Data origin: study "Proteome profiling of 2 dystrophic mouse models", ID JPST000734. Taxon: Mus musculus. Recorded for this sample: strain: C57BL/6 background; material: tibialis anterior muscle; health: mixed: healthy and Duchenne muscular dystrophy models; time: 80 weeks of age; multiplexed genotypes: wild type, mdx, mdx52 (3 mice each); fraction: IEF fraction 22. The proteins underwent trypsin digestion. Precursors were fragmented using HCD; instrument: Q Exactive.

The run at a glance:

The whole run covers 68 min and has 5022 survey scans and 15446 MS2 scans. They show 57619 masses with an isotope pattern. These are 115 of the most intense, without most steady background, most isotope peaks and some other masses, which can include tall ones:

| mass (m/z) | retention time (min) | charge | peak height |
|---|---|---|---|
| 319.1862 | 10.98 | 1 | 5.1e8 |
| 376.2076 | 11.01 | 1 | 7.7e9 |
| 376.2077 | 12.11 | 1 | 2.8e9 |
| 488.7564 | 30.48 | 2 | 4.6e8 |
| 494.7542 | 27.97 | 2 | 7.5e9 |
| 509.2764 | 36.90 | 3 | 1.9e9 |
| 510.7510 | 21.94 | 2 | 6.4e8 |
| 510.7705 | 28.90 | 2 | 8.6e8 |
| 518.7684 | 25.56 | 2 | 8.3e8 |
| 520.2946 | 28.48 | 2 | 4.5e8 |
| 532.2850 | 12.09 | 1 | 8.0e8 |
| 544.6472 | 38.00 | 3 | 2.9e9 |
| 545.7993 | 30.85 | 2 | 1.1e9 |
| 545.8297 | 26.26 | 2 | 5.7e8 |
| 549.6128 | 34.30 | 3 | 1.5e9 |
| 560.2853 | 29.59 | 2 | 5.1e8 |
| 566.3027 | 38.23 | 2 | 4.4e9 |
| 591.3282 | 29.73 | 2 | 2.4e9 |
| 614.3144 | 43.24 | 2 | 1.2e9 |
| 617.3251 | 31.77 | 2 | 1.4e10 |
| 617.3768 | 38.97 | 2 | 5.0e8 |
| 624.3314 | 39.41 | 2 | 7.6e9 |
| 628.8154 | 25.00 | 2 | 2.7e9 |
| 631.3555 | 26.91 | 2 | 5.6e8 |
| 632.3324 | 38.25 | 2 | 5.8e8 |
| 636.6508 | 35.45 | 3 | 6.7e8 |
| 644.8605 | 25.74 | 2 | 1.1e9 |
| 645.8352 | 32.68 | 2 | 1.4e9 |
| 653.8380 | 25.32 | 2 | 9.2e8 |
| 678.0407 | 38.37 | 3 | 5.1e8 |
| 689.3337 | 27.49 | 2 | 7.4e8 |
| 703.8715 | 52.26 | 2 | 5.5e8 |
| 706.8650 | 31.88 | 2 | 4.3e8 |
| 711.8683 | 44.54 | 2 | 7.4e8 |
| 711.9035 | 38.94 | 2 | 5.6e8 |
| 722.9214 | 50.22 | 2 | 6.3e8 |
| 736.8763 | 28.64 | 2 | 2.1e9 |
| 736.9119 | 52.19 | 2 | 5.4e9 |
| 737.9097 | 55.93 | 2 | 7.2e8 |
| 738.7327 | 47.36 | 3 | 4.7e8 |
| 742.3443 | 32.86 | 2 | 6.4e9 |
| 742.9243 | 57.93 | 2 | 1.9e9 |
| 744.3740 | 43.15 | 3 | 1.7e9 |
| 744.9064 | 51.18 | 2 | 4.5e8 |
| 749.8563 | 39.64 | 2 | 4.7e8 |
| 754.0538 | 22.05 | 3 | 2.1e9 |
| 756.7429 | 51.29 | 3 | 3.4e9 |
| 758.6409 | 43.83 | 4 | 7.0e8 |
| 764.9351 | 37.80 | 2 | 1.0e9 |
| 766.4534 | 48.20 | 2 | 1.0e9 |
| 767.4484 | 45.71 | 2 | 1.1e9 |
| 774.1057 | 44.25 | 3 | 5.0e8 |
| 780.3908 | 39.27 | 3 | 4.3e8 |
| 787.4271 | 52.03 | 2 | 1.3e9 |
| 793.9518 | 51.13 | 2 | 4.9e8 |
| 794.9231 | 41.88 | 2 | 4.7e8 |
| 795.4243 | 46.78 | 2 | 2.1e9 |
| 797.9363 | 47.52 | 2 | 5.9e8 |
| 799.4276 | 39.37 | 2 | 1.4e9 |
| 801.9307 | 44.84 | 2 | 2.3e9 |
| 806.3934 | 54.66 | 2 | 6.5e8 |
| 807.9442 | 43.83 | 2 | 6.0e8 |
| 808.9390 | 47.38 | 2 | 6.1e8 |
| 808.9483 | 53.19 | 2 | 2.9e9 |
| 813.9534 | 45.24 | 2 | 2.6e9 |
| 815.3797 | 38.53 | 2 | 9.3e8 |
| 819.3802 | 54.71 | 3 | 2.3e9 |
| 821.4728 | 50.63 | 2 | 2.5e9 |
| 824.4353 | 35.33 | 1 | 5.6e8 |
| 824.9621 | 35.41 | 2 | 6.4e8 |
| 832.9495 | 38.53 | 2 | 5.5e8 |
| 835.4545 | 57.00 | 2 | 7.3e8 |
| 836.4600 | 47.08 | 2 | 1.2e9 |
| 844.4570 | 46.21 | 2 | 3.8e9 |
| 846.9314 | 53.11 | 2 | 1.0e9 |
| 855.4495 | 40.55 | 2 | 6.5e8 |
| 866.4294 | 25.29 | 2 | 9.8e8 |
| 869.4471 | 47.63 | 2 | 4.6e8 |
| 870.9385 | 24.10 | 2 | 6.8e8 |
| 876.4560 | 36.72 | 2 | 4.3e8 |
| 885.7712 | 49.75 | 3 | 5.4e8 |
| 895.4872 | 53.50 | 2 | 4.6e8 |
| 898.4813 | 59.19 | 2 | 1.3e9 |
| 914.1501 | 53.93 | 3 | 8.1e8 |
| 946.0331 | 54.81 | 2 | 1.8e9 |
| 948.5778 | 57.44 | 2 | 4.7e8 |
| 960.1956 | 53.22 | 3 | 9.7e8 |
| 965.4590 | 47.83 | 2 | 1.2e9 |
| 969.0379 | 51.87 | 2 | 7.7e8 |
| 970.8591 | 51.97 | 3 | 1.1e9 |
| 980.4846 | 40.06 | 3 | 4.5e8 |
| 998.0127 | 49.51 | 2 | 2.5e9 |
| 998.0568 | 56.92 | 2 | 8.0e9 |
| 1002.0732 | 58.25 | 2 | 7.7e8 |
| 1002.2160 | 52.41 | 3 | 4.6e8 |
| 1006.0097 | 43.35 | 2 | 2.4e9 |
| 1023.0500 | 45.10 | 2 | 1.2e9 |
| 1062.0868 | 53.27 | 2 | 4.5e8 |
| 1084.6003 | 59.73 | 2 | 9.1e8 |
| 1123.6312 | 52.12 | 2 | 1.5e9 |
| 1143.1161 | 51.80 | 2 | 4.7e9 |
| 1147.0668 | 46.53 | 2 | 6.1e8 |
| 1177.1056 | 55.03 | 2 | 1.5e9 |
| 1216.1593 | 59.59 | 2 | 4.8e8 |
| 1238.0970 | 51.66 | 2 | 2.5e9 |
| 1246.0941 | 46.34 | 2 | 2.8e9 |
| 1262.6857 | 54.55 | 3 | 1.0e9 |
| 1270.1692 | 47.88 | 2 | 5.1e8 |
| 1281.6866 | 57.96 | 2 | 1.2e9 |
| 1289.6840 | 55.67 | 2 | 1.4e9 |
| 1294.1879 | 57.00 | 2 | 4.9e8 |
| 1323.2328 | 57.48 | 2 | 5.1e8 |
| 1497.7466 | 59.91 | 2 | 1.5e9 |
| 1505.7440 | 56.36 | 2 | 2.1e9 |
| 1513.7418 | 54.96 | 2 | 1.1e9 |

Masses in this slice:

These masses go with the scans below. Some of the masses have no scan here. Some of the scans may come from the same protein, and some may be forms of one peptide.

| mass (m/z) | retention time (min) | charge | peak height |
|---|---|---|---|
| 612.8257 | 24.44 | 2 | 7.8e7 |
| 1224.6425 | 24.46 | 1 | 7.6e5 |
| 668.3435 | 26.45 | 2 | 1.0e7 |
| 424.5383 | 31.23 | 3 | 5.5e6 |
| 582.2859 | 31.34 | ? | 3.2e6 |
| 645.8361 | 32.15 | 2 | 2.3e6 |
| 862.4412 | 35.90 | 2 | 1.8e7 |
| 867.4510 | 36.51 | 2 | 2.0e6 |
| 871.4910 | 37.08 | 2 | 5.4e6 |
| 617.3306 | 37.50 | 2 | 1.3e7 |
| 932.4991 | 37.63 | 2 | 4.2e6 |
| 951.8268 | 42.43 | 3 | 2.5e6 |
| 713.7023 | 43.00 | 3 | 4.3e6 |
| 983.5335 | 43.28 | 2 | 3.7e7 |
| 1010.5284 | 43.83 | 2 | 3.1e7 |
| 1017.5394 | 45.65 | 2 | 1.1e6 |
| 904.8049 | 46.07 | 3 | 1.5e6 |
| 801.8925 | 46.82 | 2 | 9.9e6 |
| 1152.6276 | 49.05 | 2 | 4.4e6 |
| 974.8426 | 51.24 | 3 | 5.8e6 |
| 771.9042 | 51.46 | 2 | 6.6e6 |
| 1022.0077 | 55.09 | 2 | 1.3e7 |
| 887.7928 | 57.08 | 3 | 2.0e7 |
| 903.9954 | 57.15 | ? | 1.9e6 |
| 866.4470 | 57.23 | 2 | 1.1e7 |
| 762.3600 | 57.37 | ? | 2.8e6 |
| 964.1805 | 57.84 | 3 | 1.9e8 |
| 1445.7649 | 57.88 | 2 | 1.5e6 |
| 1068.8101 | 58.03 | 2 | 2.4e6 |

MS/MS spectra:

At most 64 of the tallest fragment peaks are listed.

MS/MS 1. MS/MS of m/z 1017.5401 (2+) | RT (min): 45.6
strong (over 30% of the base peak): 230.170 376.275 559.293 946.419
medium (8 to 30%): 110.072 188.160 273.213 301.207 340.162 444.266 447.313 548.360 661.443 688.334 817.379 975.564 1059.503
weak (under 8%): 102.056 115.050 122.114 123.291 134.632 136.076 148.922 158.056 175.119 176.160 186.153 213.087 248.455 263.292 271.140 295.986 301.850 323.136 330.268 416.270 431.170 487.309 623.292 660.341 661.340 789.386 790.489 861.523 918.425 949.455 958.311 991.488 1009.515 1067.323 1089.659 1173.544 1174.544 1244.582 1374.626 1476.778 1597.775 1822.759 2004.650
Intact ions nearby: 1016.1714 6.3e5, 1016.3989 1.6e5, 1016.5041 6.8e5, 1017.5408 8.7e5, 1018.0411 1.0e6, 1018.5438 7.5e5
Rank 1: [TMT6plex]-AE[Methyl]DEEEINAELTAK[TMT6plex] (confidence 90%)
Explained peaks: {"376.275": "y1", "447.313": "y2", "548.360": "y3", "661.443": "y4", "790.489": "y5", "861.523": "y6", "975.564": "y7", "301.207": "b1", "444.266": "b2", "559.293": "b3", "688.334": "b4", "817.379": "b5", "946.419": "b6", "1059.503": "b7", "1173.544": "b8", "1244.582": "b9", "273.213": "a1", "416.270": "a2", "660.341": "a4", "789.386": "a5", "918.425": "a6", "102.056": "Imm-E", "230.170": "whole tag", "1174.544": "b8 isotope"}

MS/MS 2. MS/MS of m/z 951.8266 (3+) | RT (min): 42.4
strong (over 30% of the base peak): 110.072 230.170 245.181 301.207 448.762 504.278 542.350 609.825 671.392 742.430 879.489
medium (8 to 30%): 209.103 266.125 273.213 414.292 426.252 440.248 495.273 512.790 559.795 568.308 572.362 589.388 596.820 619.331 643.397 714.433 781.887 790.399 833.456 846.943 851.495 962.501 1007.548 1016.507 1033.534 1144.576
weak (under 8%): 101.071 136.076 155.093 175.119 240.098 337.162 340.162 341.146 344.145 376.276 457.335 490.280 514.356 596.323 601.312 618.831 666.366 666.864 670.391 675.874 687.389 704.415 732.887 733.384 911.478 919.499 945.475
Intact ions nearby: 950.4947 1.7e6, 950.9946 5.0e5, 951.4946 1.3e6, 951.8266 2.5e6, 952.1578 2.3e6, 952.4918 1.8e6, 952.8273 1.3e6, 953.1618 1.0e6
Rank 1: [TMT6plex]-ALQEAHQQTLDDLQAEEDK[TMT6plex]VN (confidence 99%)
Explained peaks: {"589.388": "y3", "704.415": "y4", "833.456": "y5", "962.501": "y6", "1033.534": "y7", "301.207": "b1", "414.292": "b2", "542.350": "b3", "671.392": "b4", "742.430": "b5", "879.489": "b6", "440.248": "b6++", "1007.548": "b7", "504.278": "b7++", "568.308": "b8++", "618.831": "b9++", "732.887": "b11++", "790.399": "b12++", "846.943": "b13++", "572.362": "y3-NH3", "687.389": "y4-NH3", "945.475": "y6-NH3", "1016.507": "y7-NH3", "1144.576": "y8-NH3", "495.273": "b7-H2O++", "559.795": "b8-NH3++", "609.825": "b9-H2O++", "666.366": "b10-H2O++", "666.864": "b10-NH3++", "781.887": "b12-NH3++", "273.213": "a1", "514.356": "a3", "643.397": "a4", "714.433": "a5", "851.495": "a6", "209.103": "int(AH)", "266.125": "int(HQ)", "337.162": "int(AHQ)", "344.145": "int(LDD)", "457.335": "int(K[TMT6plex]V)", "101.071": "Imm-Q", "110.072": "Imm-H", "230.170": "whole tag", "619.331": "b9++ isotope", "733.384": "b11++ isotope"}

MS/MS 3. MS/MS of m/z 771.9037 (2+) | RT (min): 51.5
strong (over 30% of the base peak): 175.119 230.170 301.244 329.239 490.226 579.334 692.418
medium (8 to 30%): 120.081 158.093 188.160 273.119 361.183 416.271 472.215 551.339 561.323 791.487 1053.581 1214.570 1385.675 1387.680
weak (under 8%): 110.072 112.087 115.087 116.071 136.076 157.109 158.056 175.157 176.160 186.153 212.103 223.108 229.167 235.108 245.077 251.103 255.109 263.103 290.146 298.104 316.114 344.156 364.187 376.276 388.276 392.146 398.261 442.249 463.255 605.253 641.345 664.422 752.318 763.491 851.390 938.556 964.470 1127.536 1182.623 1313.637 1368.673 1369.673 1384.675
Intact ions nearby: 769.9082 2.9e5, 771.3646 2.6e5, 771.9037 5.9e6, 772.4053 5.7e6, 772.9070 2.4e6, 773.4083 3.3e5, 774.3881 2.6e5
Rank 1: [TMT6plex]-VSYLVFDEADR (confidence 99%)
Explained peaks: {"175.119": "y1", "290.146": "y2", "361.183": "y3", "490.226": "y4", "605.253": "y5", "752.318": "y6", "851.390": "y7", "964.470": "y8", "1127.536": "y9", "1214.570": "y10", "329.239": "b1", "416.271": "b2", "579.334": "b3", "692.418": "b4", "791.487": "b5", "938.556": "b6", "1053.581": "b7", "1182.623": "b8", "157.109": "y1-H2O", "158.093": "y1-NH3", "273.119": "y2-NH3", "344.156": "y3-NH3", "472.215": "y4-H2O", "398.261": "b2-H2O", "561.323": "b3-H2O", "301.244": "a1", "388.276": "a2", "551.339": "a3", "664.422": "a4", "763.491": "a5", "223.108": "int(SY-CO)", "235.108": "int(FD-CO)", "245.077": "int(DE)", "251.103": "int(SY)", "263.103": "int(FD)", "298.104": "int(DEA-H2O)", "316.114": "int(DEA)", "364.187": "int(SYL)", "392.146": "int(FDE)", "463.255": "int(SYLV)", "112.087": "Imm-R-NH3", "120.081": "Imm-F", "136.076": "Imm-Y", "230.170": "whole tag"}

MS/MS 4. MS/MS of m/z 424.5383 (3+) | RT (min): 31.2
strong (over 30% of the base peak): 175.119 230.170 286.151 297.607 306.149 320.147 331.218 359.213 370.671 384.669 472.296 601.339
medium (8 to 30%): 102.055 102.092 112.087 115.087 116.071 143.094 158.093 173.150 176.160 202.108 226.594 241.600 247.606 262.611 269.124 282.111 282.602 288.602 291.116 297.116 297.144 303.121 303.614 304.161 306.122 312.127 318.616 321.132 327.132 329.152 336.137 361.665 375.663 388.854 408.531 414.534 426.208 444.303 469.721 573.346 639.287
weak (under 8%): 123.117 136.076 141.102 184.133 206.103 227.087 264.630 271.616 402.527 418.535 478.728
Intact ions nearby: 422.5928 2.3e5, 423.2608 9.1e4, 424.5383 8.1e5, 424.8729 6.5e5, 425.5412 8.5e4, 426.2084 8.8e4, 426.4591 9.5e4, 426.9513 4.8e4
Rank 1: [TMT6plex]-ELEEISER with a calcium ion in place of two protons (+37.947 Da) (unlocalised) (confidence 45%); else [TMT6plex]-ELEELSER with a calcium ion in place of two protons (+37.947 Da) (unlocalised) (confidence 45%)
Explained peaks (first sequence): {"175.119": "y1", "304.161": "y2", "336.137": "y5++", "359.213": "b1", "472.296": "b2", "601.339": "b3", "158.093": "y1-NH3", "286.151": "y2-H2O", "327.132": "y5-H2O++", "331.218": "a1", "444.303": "a2", "573.346": "a3", "418.535": "parent-H2O+++", "102.055": "Imm-E", "112.087": "Imm-R-NH3", "230.170": "whole tag"}

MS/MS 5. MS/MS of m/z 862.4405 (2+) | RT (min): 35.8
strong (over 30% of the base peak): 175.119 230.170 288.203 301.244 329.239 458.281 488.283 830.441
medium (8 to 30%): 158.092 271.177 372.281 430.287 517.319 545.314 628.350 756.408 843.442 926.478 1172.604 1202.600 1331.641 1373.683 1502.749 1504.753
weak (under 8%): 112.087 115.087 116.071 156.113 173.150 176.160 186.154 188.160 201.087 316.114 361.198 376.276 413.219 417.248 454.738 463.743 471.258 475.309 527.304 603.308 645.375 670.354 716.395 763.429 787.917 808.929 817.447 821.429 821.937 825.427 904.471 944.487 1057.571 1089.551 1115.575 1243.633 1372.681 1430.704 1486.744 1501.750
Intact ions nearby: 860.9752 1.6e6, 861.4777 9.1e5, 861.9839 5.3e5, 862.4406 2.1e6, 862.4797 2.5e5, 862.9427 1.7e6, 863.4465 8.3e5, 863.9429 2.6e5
Rank 1: [TMT6plex]-VESM[Oxidation]QSTLDAEIR (confidence 99%)
Explained peaks: {"175.119": "y1", "288.203": "y2", "417.248": "y3", "488.283": "y4", "603.308": "y5", "716.395": "y6", "817.447": "y7", "904.471": "y8", "329.239": "b1", "458.281": "b2", "545.314": "b3", "158.092": "y1-NH3", "271.177": "y2-NH3", "471.258": "y4-NH3", "1115.575": "y10-CH4SO", "1202.600": "y11-CH4SO", "1331.641": "y12-CH4SO", "527.304": "b3-H2O", "628.350": "b4-CH4SO", "756.408": "b5-CH4SO", "843.442": "b6-CH4SO", "944.487": "b7-CH4SO", "1057.571": "b8-CH4SO", "1172.604": "b9-CH4SO", "1243.633": "b10-CH4SO", "1372.681": "b11-CH4SO", "301.244": "a1", "430.287": "a2", "517.319": "a3", "830.441": "parent-CH4SO++", "201.087": "int(AE)", "316.114": "int(DAE)", "112.087": "Imm-R-NH3", "230.170": "whole tag", "1373.683": "b11-CH4SO isotope"}

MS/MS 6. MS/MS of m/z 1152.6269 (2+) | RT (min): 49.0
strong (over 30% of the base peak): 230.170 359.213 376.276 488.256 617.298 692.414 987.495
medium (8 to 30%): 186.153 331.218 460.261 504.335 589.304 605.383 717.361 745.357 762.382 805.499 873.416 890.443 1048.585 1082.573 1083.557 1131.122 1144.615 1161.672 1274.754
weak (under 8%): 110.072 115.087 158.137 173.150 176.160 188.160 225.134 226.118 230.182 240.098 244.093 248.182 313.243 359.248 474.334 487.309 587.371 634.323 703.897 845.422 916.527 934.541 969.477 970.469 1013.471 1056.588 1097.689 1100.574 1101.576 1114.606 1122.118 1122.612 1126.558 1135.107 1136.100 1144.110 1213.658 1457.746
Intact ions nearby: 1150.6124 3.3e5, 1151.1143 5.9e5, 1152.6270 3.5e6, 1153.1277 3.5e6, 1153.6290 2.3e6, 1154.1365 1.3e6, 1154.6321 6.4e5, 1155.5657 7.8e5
Rank 1: [TMT6plex]-EEEQQ[Deamidated]RLINELSTQK[TMT6plex] (confidence 85%)
Explained peaks: {"376.276": "y1", "504.335": "y2", "605.383": "y3", "692.414": "y4", "805.499": "y5", "934.541": "y6", "1048.585": "y7", "1161.672": "y8", "1274.754": "y9", "359.213": "b1", "488.256": "b2", "617.298": "b3", "745.357": "b4", "359.248": "y1-NH3", "487.309": "y2-NH3", "587.371": "y3-H2O", "916.527": "y6-H2O", "1013.471": "b6-NH3", "1126.558": "b7-NH3", "331.218": "a1", "460.261": "a2", "589.304": "a3", "717.361": "a4", "1144.110": "parent-NH3++", "244.093": "int(NE)", "230.170": "whole tag", "1144.615": "parent-NH3++ isotope"}

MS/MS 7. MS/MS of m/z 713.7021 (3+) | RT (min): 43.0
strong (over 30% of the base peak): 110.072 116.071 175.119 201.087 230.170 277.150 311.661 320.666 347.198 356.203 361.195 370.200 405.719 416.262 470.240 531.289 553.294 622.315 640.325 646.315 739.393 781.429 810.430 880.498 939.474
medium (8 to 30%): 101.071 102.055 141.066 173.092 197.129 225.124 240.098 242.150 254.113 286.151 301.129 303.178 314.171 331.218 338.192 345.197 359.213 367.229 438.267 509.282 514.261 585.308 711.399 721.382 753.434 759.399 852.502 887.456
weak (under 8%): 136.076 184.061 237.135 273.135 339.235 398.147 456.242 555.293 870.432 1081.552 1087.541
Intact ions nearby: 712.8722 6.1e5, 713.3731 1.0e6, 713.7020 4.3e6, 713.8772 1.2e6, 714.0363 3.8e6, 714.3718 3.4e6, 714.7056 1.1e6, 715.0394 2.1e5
Rank 1: [TMT6plex]-HADTVAELGEQIDN[Deamidated]LQR (confidence 98%)
Explained peaks: {"175.119": "y1", "303.178": "y2", "416.262": "y3", "531.289": "y4", "646.315": "y5", "759.399": "y6", "887.456": "y7", "367.229": "b1", "438.267": "b2", "553.294": "b3", "277.150": "b3++", "286.151": "y2-NH3", "514.261": "y4-NH3", "870.432": "y7-NH3", "339.235": "a1", "314.171": "int(AEL)", "101.071": "Imm-Q", "102.055": "Imm-E", "110.072": "Imm-H", "230.170": "whole tag"}

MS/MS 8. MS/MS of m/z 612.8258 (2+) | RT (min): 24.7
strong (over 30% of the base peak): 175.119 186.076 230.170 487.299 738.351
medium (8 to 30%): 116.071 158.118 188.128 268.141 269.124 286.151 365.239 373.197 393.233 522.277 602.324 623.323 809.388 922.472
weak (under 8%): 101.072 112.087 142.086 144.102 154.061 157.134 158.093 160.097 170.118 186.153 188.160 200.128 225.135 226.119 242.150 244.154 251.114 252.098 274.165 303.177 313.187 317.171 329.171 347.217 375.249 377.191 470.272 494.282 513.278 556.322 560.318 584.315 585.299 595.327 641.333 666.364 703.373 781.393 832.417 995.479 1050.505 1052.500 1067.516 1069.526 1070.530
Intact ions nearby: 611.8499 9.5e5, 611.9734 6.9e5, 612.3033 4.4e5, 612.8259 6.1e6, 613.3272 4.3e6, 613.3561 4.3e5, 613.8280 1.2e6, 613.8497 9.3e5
Rank 1: [TMT6plex]-YETDAIQR (confidence 99%)
Explained peaks: {"175.119": "y1", "303.177": "y2", "487.299": "y4", "244.154": "y4++", "602.324": "y5", "703.373": "y6", "832.417": "y7", "393.233": "b1", "522.277": "b2", "623.323": "b3", "738.351": "b4", "809.388": "b5", "922.472": "b6", "158.093": "y1-NH3", "286.151": "y2-NH3", "470.272": "y4-NH3", "584.315": "y5-H2O", "585.299": "y5-NH3", "365.239": "a1", "494.282": "a2", "595.327": "a3", "781.393": "a5", "242.150": "int(IQ)", "313.187": "int(AIQ)", "101.072": "Imm-Q", "112.087": "Imm-R-NH3", "230.170": "whole tag"}

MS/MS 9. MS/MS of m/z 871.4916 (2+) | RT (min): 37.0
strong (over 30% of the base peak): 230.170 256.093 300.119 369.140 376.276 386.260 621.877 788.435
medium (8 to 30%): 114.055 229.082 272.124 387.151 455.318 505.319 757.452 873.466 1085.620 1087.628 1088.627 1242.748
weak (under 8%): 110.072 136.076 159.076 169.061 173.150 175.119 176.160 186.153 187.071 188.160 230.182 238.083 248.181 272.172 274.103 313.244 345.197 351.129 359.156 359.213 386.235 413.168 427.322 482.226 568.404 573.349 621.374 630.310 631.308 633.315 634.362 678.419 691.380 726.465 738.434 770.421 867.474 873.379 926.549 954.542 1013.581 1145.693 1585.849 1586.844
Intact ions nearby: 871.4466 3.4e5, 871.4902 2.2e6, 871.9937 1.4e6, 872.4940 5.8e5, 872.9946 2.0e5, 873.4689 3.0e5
Rank 1: [Acetyl]-ADASIPK[TMT6plex]PGEEK[TMT6plex] (confidence 99%)
Explained peaks: {"376.276": "y1", "505.319": "y2", "634.362": "y3", "691.380": "y4", "788.435": "y5", "1145.693": "y6", "573.349": "y6++", "1242.748": "y7", "621.877": "y7++", "678.419": "y8++", "757.452": "y10++", "114.055": "b1", "229.082": "b2", "300.119": "b3", "387.151": "b4", "954.542": "b7", "770.421": "y5-H2O", "369.140": "b4-H2O", "482.226": "b5-H2O", "272.124": "a3", "359.156": "a4", "926.549": "a7", "159.076": "int(AS)", "187.071": "int(DA)", "256.093": "int(DAS-H2O)", "274.103": "int(DAS)", "413.168": "int(PGEE)", "427.322": "int(PK[TMT6plex]-CO)", "455.318": "int(PK[TMT6plex])", "568.404": "int(IPK[TMT6plex])", "738.434": "int(PK[TMT6plex]PGE)", "867.474": "int(PK[TMT6plex]PGEE)", "230.170": "whole tag"}

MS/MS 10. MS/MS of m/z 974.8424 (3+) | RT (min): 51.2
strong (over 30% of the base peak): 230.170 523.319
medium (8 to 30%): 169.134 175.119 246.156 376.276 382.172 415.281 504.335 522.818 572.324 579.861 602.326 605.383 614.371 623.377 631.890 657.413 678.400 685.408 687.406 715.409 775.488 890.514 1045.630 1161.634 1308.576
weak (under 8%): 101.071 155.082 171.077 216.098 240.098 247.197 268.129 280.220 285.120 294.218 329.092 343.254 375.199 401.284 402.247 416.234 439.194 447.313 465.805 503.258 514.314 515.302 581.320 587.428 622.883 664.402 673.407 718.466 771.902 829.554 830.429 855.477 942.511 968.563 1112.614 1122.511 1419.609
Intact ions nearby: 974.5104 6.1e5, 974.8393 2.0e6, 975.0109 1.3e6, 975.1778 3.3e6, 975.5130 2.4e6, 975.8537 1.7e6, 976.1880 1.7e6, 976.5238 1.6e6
Rank 1: [TMT6plex]-K[TMT6plex]LETDISQIQGEM[Dioxidation]EDIVQEAR (confidence 90%)
Explained peaks: {"175.119": "y1", "246.156": "y2", "375.199": "y3", "503.258": "y4", "602.326": "y5", "715.409": "y6", "830.429": "y7", "1122.511": "y9", "1308.576": "y11", "587.428": "b1", "294.218": "b1++", "829.554": "b3", "415.281": "b3++", "465.805": "b4++", "1045.630": "b5", "523.319": "b5++", "579.861": "b6++", "623.377": "b7++", "687.406": "b8++", "1419.609": "y12-NH3", "514.314": "b5-H2O++", "614.371": "b7-H2O++", "678.400": "b8-H2O++", "216.098": "int(SQ)", "101.071": "Imm-Q", "230.170": "whole tag"}

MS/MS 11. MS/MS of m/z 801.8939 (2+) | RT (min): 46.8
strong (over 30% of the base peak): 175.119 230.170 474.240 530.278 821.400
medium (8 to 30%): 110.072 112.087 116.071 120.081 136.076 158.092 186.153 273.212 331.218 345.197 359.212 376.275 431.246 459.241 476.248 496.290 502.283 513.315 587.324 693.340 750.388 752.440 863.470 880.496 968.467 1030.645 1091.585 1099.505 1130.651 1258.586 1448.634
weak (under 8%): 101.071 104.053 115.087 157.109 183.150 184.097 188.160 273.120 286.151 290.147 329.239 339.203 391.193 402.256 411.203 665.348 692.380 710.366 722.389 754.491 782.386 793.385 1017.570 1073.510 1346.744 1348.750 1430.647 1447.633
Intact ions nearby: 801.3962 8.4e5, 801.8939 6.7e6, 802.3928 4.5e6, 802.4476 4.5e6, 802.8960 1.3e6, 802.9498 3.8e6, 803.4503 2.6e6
Rank 1: [TMT6plex]-DNAYQFMLTDR (confidence 99%)
Explained peaks: {"175.119": "y1", "290.147": "y2", "391.193": "y3", "782.386": "y6", "1073.510": "y8", "1258.586": "y10", "345.197": "b1", "459.241": "b2", "530.278": "b3", "693.340": "b4", "821.400": "b5", "968.467": "b6", "1099.505": "b7", "157.109": "y1-H2O", "158.092": "y1-NH3", "273.120": "y2-NH3", "431.246": "a2", "502.283": "a3", "665.348": "a4", "793.385": "parent-NH3++", "101.071": "Imm-Q", "104.053": "Imm-M", "112.087": "Imm-R-NH3", "120.081": "Imm-F", "136.076": "Imm-Y", "230.170": "whole tag"}

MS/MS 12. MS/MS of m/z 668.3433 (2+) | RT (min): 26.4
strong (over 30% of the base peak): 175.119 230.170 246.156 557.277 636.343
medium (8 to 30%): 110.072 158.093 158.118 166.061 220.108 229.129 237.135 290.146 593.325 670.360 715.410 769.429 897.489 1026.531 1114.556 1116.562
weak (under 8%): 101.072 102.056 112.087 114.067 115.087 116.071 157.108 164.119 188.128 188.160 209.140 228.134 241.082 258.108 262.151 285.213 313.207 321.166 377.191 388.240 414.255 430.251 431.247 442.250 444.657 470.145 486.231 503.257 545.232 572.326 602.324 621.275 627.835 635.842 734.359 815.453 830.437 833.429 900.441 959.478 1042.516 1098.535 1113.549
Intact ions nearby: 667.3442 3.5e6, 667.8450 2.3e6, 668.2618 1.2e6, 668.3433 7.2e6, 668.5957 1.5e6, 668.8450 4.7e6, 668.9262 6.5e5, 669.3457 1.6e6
Against scan 10, this peptide measures about 1586.83 Da lighter. The peaks in common include that scan's y1, y2, y4, y5, y6 and y7.
Rank 1: [TMT6plex]-M[Oxidation]EDIVQEAR (confidence 99%)
Explained peaks: {"175.119": "y1", "246.156": "y2", "503.257": "y4", "602.324": "y5", "715.410": "y6", "830.437": "y7", "959.478": "y8", "621.275": "b3", "734.359": "b4", "833.429": "b5", "157.108": "y1-H2O", "158.093": "y1-NH3", "229.129": "y2-NH3", "486.231": "y4-NH3", "442.250": "b2-CH4SO", "557.277": "b3-CH4SO", "670.360": "b4-CH4SO", "769.429": "b5-CH4SO", "897.489": "b6-CH4SO", "1026.531": "b7-CH4SO", "636.343": "parent-CH4SO++", "101.072": "Imm-Q", "102.056": "Imm-E", "112.087": "Imm-R-NH3", "230.170": "whole tag"}

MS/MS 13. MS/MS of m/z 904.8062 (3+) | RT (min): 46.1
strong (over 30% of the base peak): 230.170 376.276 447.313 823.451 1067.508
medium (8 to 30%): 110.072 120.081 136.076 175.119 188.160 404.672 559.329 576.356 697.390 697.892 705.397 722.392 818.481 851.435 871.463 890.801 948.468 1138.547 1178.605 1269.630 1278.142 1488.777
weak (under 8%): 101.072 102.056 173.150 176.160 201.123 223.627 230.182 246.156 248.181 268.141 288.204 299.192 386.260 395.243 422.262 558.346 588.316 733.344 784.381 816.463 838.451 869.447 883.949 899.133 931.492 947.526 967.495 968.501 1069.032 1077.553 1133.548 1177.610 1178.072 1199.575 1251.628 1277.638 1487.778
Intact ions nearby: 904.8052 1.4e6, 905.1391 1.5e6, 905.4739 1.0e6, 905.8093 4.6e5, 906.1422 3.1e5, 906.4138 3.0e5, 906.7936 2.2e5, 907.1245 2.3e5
Rank 1: [TMT6plex]-TK[Succinyl]YETDAIQRTEELEEAK[TMT6plex] (confidence 90%)
Explained peaks: {"376.276": "y1", "447.313": "y2", "576.356": "y3", "705.397": "y4", "818.481": "y5", "947.526": "y6", "1177.610": "y8", "823.451": "y12++", "931.492": "y14++", "559.329": "b2", "722.392": "b3", "851.435": "b4", "1067.508": "b6", "1138.547": "b7", "1251.628": "b8", "1069.032": "b15++", "1133.548": "b16++", "558.346": "y3-H2O", "899.133": "parent-NH3+++", "101.072": "Imm-Q", "102.056": "Imm-E", "136.076": "Imm-Y", "230.170": "whole tag"}

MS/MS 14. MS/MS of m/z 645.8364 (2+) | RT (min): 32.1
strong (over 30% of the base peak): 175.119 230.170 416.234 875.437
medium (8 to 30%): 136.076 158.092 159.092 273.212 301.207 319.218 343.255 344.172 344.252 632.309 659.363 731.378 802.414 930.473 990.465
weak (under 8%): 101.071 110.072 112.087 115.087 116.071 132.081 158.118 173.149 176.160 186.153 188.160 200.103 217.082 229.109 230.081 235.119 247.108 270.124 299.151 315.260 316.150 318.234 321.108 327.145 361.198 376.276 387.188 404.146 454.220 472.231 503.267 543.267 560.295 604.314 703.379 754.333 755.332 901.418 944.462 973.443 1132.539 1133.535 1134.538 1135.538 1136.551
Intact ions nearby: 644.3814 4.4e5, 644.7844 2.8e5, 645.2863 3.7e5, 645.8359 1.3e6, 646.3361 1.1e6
Rank 1: [TMT6plex]-AN[Deamidated]SEVAQWR (confidence 99%)
Explained peaks: {"175.119": "y1", "361.198": "y2", "560.295": "y4", "659.363": "y5", "875.437": "y7", "990.465": "y8", "301.207": "b1", "416.234": "b2", "503.267": "b3", "632.309": "b4", "731.378": "b5", "802.414": "b6", "930.473": "b7", "158.092": "y1-NH3", "344.172": "y2-NH3", "472.231": "y3-NH3", "543.267": "y4-NH3", "973.443": "y8-NH3", "273.212": "a1", "604.314": "a4", "703.379": "a5", "200.103": "int(AQ)", "217.082": "int(SE)", "316.150": "int(SEV)", "387.188": "int(SEVA)", "101.071": "Imm-Q", "112.087": "Imm-R-NH3", "159.092": "Imm-W", "230.170": "whole tag"}

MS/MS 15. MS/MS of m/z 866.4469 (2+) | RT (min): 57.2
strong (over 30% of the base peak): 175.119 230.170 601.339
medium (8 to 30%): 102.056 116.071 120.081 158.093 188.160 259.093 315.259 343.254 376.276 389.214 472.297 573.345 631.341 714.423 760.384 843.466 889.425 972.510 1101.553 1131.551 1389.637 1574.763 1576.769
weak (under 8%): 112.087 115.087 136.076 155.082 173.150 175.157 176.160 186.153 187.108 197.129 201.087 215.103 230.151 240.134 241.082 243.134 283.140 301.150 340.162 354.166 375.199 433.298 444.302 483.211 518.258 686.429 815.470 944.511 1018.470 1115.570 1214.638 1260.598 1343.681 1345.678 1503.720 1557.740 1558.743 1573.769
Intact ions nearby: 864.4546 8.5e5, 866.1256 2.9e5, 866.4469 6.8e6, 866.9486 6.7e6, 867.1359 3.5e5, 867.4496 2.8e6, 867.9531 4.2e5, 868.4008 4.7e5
Rank 1: [TMT6plex]-IEELEEEIEAE[Methyl]R (confidence 45%); else [TMT6plex]-IEELEEELEAE[Methyl]R (confidence 45%)
Explained peaks (first sequence): {"175.119": "y1", "389.214": "y3", "518.258": "y4", "631.341": "y5", "760.384": "y6", "889.425": "y7", "1018.470": "y8", "1131.551": "y9", "1260.598": "y10", "1389.637": "y11", "343.254": "b1", "472.297": "b2", "601.339": "b3", "714.423": "b4", "843.466": "b5", "972.510": "b6", "1101.553": "b7", "1214.638": "b8", "1343.681": "b9", "158.093": "y1-NH3", "301.150": "y2-NH3", "315.259": "a1", "444.302": "a2", "573.345": "a3", "686.429": "a4", "815.470": "a5", "944.511": "a6", "187.108": "int(AE[Methyl]-CO)", "201.087": "int(EA)", "215.103": "int(AE[Methyl])", "241.082": "int(EE-H2O)", "243.134": "int(EL)", "259.093": "int(EE)", "102.056": "Imm-E", "112.087": "Imm-R-NH3", "230.170": "whole tag"}

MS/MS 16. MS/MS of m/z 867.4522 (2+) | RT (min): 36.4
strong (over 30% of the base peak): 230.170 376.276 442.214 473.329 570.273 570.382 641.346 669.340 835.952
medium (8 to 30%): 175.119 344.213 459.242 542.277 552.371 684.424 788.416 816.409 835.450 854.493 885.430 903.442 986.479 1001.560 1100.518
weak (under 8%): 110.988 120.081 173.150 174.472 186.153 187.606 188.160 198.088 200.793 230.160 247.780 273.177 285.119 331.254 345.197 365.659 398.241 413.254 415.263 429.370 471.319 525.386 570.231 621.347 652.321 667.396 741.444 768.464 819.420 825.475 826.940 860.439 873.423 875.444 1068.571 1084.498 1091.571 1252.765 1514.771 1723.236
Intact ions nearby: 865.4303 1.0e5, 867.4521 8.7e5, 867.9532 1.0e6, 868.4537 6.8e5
Rank 1: [TMT6plex]-DD[Dehydrated]QVFSM[Oxidation]NPPK[TMT6plex] (confidence 85%)
Explained peaks: {"376.276": "y1", "473.329": "y2", "570.382": "y3", "684.424": "y4", "345.197": "b1", "442.214": "b2", "570.273": "b3", "669.340": "b4", "816.409": "b5", "903.442": "b6", "552.371": "y3-H2O", "667.396": "y4-NH3", "854.493": "y6-CH4SO", "1001.560": "y7-CH4SO", "885.430": "b6-H2O", "986.479": "b7-CH4SO", "1100.518": "b8-CH4SO", "542.277": "a3", "641.346": "a4", "788.416": "a5", "875.444": "a6", "835.450": "parent-CH4SO++", "120.081": "Imm-F", "230.170": "whole tag", "835.952": "parent-CH4SO++ isotope"}

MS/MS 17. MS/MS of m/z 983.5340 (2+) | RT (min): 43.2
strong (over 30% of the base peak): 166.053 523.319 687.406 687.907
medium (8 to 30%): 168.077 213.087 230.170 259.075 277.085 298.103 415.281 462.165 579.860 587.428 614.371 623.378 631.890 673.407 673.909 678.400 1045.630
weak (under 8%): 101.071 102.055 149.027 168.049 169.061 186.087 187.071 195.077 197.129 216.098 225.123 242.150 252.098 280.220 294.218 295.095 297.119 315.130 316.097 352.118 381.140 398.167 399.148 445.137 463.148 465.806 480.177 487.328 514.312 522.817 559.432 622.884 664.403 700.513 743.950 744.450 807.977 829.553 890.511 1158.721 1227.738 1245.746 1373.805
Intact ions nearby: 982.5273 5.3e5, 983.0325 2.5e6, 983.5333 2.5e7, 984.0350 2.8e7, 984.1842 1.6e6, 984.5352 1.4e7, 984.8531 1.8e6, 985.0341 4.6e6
Against scan 10, this peptide measures about 956.45 Da lighter. The peaks in common include scan 10's b1, b3, b5, b6++, b7++ and b8++. Shifted by that mass: scan 10's y9 to 166.053 (y1 here), y11 to 352.118 (y3 here).
Rank 1: [TMT6plex]-K[TMT6plex]LETDISQIQGEM[Oxidation] (confidence 99%)
Explained peaks: {"166.053": "y1", "295.095": "y2", "352.118": "y3", "480.177": "y4", "587.428": "b1", "700.513": "b2", "829.553": "b3", "1045.630": "b5", "1158.721": "b6", "579.860": "b6++", "1245.746": "b7", "623.378": "b7++", "1373.805": "b8", "687.406": "b8++", "743.950": "b9++", "807.977": "b10++", "277.085": "y2-H2O", "462.165": "y4-H2O", "463.148": "y4-NH3", "1227.738": "b7-H2O", "614.371": "b7-H2O++", "678.400": "b8-H2O++", "559.432": "a1", "169.061": "int(GE-H2O)", "186.087": "int(QG)", "187.071": "int(GE)", "216.098": "int(SQ)", "242.150": "int(QI)", "297.119": "int(QGE-H2O)", "315.130": "int(QGE)", "101.071": "Imm-Q", "102.055": "Imm-E", "230.170": "whole tag", "687.907": "b8++ isotope"}

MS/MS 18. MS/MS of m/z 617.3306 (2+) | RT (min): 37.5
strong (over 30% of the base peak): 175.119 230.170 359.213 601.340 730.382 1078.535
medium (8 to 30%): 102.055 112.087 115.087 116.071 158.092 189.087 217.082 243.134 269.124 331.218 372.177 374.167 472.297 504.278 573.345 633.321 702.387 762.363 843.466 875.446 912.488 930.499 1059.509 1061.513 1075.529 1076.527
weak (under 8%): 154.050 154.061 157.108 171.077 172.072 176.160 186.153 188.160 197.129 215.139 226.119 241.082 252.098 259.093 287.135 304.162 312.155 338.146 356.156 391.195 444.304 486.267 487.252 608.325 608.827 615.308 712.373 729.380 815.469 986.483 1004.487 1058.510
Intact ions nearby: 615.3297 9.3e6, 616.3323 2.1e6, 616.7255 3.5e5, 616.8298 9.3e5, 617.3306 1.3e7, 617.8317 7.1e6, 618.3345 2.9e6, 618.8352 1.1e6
Rank 1: [TMT6plex]-ELEEISER (confidence 50%); else [TMT6plex]-ELEELSER (confidence 50%)
Explained peaks (first sequence): {"175.119": "y1", "304.162": "y2", "391.195": "y3", "504.278": "y4", "633.321": "y5", "762.363": "y6", "875.446": "y7", "359.213": "b1", "472.297": "b2", "601.340": "b3", "730.382": "b4", "843.466": "b5", "930.499": "b6", "157.108": "y1-H2O", "158.092": "y1-NH3", "287.135": "y2-NH3", "374.167": "y3-NH3", "486.267": "y4-H2O", "487.252": "y4-NH3", "615.308": "y5-H2O", "712.373": "b4-H2O", "912.488": "b6-H2O", "331.218": "a1", "444.304": "a2", "573.345": "a3", "702.387": "a4", "815.469": "a5", "608.325": "parent-H2O++", "189.087": "int(SE-CO)", "215.139": "int(LE-CO)", "217.082": "int(SE)", "241.082": "int(EE-H2O)", "243.134": "int(LE)", "259.093": "int(EE)", "372.177": "int(LEE)", "102.055": "Imm-E", "112.087": "Imm-R-NH3", "230.170": "whole tag", "608.827": "parent-H2O++ isotope"}

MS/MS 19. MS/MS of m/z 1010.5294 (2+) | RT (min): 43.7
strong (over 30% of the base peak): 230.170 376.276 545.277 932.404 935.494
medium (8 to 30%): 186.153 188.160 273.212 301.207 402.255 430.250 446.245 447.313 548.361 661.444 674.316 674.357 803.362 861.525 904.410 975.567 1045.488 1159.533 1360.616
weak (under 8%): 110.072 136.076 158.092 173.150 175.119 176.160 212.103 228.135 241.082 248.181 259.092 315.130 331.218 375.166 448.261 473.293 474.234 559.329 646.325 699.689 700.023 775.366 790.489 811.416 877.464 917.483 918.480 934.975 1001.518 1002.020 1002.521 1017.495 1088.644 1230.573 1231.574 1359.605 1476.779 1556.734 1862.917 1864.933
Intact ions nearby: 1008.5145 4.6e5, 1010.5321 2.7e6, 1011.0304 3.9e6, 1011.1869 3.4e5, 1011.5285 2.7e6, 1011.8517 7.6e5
Against scan 1, the neutral mass is about 14.02 Da lighter. Shared peaks include scan 1's b1, y1, y2, y3, y4, y5, y6 and y7. Shifted by that mass: scan 1's b2 to 430.250, b3 to 545.277, b4 to 674.316, b5 to 803.362, b6 to 932.404.
Rank 1: [TMT6plex]-AEDEEEINAELTAK[TMT6plex] (confidence 99%)
Explained peaks: {"376.276": "y1", "447.313": "y2", "548.361": "y3", "661.444": "y4", "790.489": "y5", "861.525": "y6", "975.567": "y7", "1088.644": "y8", "301.207": "b1", "430.250": "b2", "545.277": "b3", "674.316": "b4", "803.362": "b5", "932.404": "b6", "1045.488": "b7", "1159.533": "b8", "1230.573": "b9", "1359.605": "b10", "273.212": "a1", "402.255": "a2", "646.325": "a4", "775.366": "a5", "904.410": "a6", "1017.495": "a7", "1001.518": "parent-H2O++", "1002.020": "parent-NH3++", "228.135": "int(IN)", "241.082": "int(EE-H2O)", "259.092": "int(EE)", "315.130": "int(NAE)", "230.170": "whole tag", "1002.521": "parent-NH3++ isotope", "1231.574": "b9 isotope", "1360.616": "b10 isotope"}

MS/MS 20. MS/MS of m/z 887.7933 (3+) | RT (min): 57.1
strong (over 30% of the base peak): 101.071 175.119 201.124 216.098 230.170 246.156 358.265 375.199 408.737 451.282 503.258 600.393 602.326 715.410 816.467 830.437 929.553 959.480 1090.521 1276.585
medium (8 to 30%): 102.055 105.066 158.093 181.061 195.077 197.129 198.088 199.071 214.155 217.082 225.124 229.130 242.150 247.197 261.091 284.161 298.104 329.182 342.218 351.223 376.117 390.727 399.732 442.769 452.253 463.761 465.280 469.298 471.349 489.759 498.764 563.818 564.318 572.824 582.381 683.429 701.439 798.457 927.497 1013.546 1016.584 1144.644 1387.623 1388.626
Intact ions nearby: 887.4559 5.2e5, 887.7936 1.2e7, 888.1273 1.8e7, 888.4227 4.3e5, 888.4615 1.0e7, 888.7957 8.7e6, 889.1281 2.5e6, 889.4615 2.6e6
Against scan 10, this peptide measures about 261.15 Da lighter. Recurring here: that scan's y1, y2, y3, y4, y5, y6 and y7.
Rank 1: K[TMT6plex]LETDISQIQGEMEDIVQEAR (confidence 75%); else [TMT6plex]-KLETDISQIQGEMEDIVQEAR (confidence 25%)
Explained peaks (first sequence): {"175.119": "y1", "246.156": "y2", "375.199": "y3", "503.258": "y4", "602.326": "y5", "715.410": "y6", "830.437": "y7", "959.480": "y8", "1090.521": "y9", "1276.585": "y11", "471.349": "b2", "600.393": "b3", "701.439": "b4", "351.223": "b4++", "816.467": "b5", "408.737": "b5++", "929.553": "b6", "465.280": "b6++", "1016.584": "b7", "1144.644": "b8", "572.824": "b8++", "158.093": "y1-NH3", "229.130": "y2-NH3", "1387.623": "y12-NH3", "582.381": "b3-H2O", "683.429": "b4-H2O", "342.218": "b4-H2O++", "798.457": "b5-H2O", "399.732": "b5-H2O++", "563.818": "b8-H2O++", "198.088": "int(SQ-H2O)", "199.071": "int(TD-H2O)", "201.124": "int(IS)", "214.155": "int(QI-CO)", "216.098": "int(SQ)", "217.082": "int(TD)", "242.150": "int(QI)", "261.091": "int(EM)", "329.182": "int(ISQ)", "376.117": "int(MED)", "101.071": "Imm-Q", "102.055": "Imm-E", "230.170": "whole tag", "564.318": "b8-H2O++ isotope", "1388.626": "y12-NH3 isotope"}

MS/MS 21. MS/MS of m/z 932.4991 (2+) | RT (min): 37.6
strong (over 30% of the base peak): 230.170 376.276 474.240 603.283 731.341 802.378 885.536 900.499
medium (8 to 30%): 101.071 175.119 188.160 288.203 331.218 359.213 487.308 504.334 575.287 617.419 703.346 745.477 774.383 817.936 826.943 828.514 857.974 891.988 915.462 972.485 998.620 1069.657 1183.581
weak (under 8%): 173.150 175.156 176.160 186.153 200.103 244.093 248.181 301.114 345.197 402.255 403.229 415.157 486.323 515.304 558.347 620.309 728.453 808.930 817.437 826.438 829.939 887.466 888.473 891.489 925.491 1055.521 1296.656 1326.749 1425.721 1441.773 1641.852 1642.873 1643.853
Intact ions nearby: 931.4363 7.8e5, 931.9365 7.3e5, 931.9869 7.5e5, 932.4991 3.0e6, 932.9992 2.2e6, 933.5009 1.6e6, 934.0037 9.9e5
Rank 1: [TMT6plex]-EDEQALGM[Oxidation]QLQK[TMT6plex] (confidence 99%)
Explained peaks: {"376.276": "y1", "504.334": "y2", "617.419": "y3", "745.477": "y4", "359.213": "b1", "474.240": "b2", "603.283": "b3", "731.341": "b4", "802.378": "b5", "915.462": "b6", "972.485": "b7", "486.323": "y2-H2O", "487.308": "y2-NH3", "728.453": "y4-NH3", "828.514": "y5-CH4SO", "885.536": "y6-CH4SO", "998.620": "y7-CH4SO", "1069.657": "y8-CH4SO", "1055.521": "b8-CH4SO", "1183.581": "b9-CH4SO", "1296.656": "b10-CH4SO", "331.218": "a1", "575.287": "a3", "703.346": "a4", "774.383": "a5", "887.466": "a6", "900.499": "parent-CH4SO++", "200.103": "int(QA)", "101.071": "Imm-Q", "230.170": "whole tag", "888.473": "a6 isotope"}

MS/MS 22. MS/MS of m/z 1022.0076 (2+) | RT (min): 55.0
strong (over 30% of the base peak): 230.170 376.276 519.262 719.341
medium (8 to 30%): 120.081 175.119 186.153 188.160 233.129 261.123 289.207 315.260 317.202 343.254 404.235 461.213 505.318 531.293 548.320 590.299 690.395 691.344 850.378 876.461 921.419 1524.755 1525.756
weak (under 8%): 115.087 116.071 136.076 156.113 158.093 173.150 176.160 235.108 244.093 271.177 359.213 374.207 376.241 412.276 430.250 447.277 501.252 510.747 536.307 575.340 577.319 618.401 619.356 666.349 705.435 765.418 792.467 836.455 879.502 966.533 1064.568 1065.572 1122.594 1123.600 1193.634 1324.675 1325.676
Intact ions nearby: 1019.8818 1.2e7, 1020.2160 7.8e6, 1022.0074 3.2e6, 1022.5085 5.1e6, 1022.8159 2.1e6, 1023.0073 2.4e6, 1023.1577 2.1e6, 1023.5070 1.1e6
Rank 1: [TMT6plex]-SSDAEMAVFGEAAPYLR (confidence 99%)
Explained peaks: {"175.119": "y1", "548.320": "y4", "619.356": "y5", "690.395": "y6", "876.461": "y8", "1122.594": "y10", "1193.634": "y11", "1324.675": "y12", "1524.755": "y14", "317.202": "b1", "404.235": "b2", "519.262": "b3", "590.299": "b4", "719.341": "b5", "850.378": "b6", "921.419": "b7", "158.093": "y1-NH3", "271.177": "y2-NH3", "531.293": "y4-NH3", "501.252": "b3-H2O", "289.207": "a1", "376.241": "a2", "691.344": "a5", "233.129": "int(PY-CO)", "261.123": "int(PY)", "374.207": "int(PYL)", "120.081": "Imm-F", "136.076": "Imm-Y", "230.170": "whole tag", "1123.600": "y10 isotope", "1325.676": "y12 isotope", "1525.756": "y14 isotope"}

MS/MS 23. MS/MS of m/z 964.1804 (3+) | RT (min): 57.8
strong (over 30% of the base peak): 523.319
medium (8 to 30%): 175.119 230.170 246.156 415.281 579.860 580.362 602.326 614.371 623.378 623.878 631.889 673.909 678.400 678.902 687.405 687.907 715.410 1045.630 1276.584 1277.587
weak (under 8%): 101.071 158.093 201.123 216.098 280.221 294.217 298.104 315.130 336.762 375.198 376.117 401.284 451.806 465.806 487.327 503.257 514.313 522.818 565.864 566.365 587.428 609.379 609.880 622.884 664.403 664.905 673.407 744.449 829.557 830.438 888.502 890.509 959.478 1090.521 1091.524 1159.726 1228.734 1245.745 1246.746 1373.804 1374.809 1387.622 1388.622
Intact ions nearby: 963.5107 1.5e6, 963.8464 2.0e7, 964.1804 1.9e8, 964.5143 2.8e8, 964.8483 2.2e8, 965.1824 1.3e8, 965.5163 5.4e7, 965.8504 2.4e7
Relative to scan 10, this peptide measures about 31.99 Da lighter. The peaks in common include scan 10's b8++, y1, y2, y3, y4, y5, y6 and y7. Shifted by that mass: scan 10's y9 to 1090.521, y11 to 1276.584.
Rank 1: [TMT6plex]-K[TMT6plex]LETDISQIQGEMEDIVQEAR (confidence 99%)
Explained peaks: {"175.119": "y1", "246.156": "y2", "375.198": "y3", "503.257": "y4", "602.326": "y5", "715.410": "y6", "830.438": "y7", "959.478": "y8", "1090.521": "y9", "1276.584": "y11", "587.428": "b1", "294.217": "b1++", "829.557": "b3", "415.281": "b3++", "465.806": "b4++", "1045.630": "b5", "523.319": "b5++", "579.860": "b6++", "1245.745": "b7", "623.378": "b7++", "1373.804": "b8", "687.405": "b8++", "158.093": "y1-NH3", "1387.622": "y12-NH3", "514.313": "b5-H2O++", "614.371": "b7-H2O++", "678.400": "b8-H2O++", "201.123": "int(IS)", "216.098": "int(SQ)", "315.130": "int(QGE)", "376.117": "int(MED)", "101.071": "Imm-Q", "230.170": "whole tag", "580.362": "b6++ isotope", "623.878": "b7++ isotope", "678.902": "b8-H2O++ isotope", "687.907": "b8++ isotope", "1091.524": "y9 isotope", "1246.746": "b7 isotope", "1277.587": "y11 isotope", "1374.809": "b8 isotope", "1388.622": "y12-NH3 isotope"}

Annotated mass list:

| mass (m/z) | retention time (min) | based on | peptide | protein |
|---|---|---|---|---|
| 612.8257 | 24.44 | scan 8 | [TMT6plex]-YETDAIQR | Myh4 (or a close relative) |
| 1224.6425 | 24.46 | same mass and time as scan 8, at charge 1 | [TMT6plex]-YETDAIQR | Myh4 (or a close relative) |
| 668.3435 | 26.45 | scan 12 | [TMT6plex]-M[Oxidation]EDIVQEAR | Myh4 (or a close relative) |
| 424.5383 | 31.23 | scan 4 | [TMT6plex]-ELEEISER with a calcium ion in place of two protons (+37.947 Da); the site is not settled (I or L uncertain) | Myh4 (or a close relative) |
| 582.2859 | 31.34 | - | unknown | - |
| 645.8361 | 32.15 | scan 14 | [TMT6plex]-AN[Deamidated]SEVAQWR | Myh4 (or a close relative) |
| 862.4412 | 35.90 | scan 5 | [TMT6plex]-VESM[Oxidation]QSTLDAEIR | Myh4 (or a close relative) |
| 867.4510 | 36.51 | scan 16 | [TMT6plex]-DD[Dehydrated]QVFSM[Oxidation]NPPK[TMT6plex] | Myh4 |
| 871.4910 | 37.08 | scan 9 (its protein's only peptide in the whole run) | [Acetyl]-ADASIPK[TMT6plex]PGEEK[TMT6plex] | Dusp13a (rests on one peptide) |
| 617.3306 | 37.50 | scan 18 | [TMT6plex]-ELEEISER (I or L uncertain) | Myh4 (or a close relative) |
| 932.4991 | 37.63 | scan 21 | [TMT6plex]-EDEQALGM[Oxidation]QLQK[TMT6plex] | Myh4 (or a close relative) |
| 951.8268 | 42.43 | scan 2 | [TMT6plex]-ALQEAHQQTLDDLQAEEDK[TMT6plex]VN | Myh4 (or a close relative) |
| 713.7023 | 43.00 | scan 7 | [TMT6plex]-HADTVAELGEQIDN[Deamidated]LQR | a variant or close relative of Myh4 |
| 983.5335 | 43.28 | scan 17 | [TMT6plex]-K[TMT6plex]LETDISQIQGEM[Oxidation] | Myh4 (or a close relative) |
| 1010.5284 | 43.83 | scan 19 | [TMT6plex]-AEDEEEINAELTAK[TMT6plex] | Myh4 (or a close relative) |
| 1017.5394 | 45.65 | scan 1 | [TMT6plex]-AE[Methyl]DEEEINAELTAK[TMT6plex] | Myh4 (or a close relative) |
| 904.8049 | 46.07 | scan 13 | [TMT6plex]-TK[Succinyl]YETDAIQRTEELEEAK[TMT6plex] | Myh4 (or a close relative) |
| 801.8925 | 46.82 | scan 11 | [TMT6plex]-DNAYQFMLTDR | Myh4 (or a close relative) |
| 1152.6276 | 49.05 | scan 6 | [TMT6plex]-EEEQQ[Deamidated]RLINELSTQK[TMT6plex] | Myh4 |
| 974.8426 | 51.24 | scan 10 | [TMT6plex]-K[TMT6plex]LETDISQIQGEM[Dioxidation]EDIVQEAR | Myh4 (or a close relative) |
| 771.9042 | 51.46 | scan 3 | [TMT6plex]-VSYLVFDEADR | Ddx42 |
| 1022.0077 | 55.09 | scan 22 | [TMT6plex]-SSDAEMAVFGEAAPYLR | Myh4 (or a close relative) |
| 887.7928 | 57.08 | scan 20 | K[TMT6plex]LETDISQIQGEMEDIVQEAR (site uncertain) | Myh4 (or a close relative) |
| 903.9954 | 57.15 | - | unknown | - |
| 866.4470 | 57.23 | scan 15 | [TMT6plex]-IEELEEEIEAE[Methyl]R (I or L uncertain) | Myh4 (or a close relative) |
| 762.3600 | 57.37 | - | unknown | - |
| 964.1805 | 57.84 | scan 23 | [TMT6plex]-K[TMT6plex]LETDISQIQGEMEDIVQEAR | Myh4 (or a close relative) |
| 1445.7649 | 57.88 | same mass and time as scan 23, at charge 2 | [TMT6plex]-K[TMT6plex]LETDISQIQGEMEDIVQEAR | Myh4 (or a close relative) |
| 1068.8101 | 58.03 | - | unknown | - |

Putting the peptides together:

- Scans 1, 2, 4, 5, 6, 7, 8, 10, 11, 12, 13, 14, 15, 16, 17, 18, 19, 20, 21, 22 and 23: 17 peptides of Myosin-4 (Myh4, Q5SX39) or of its close relatives.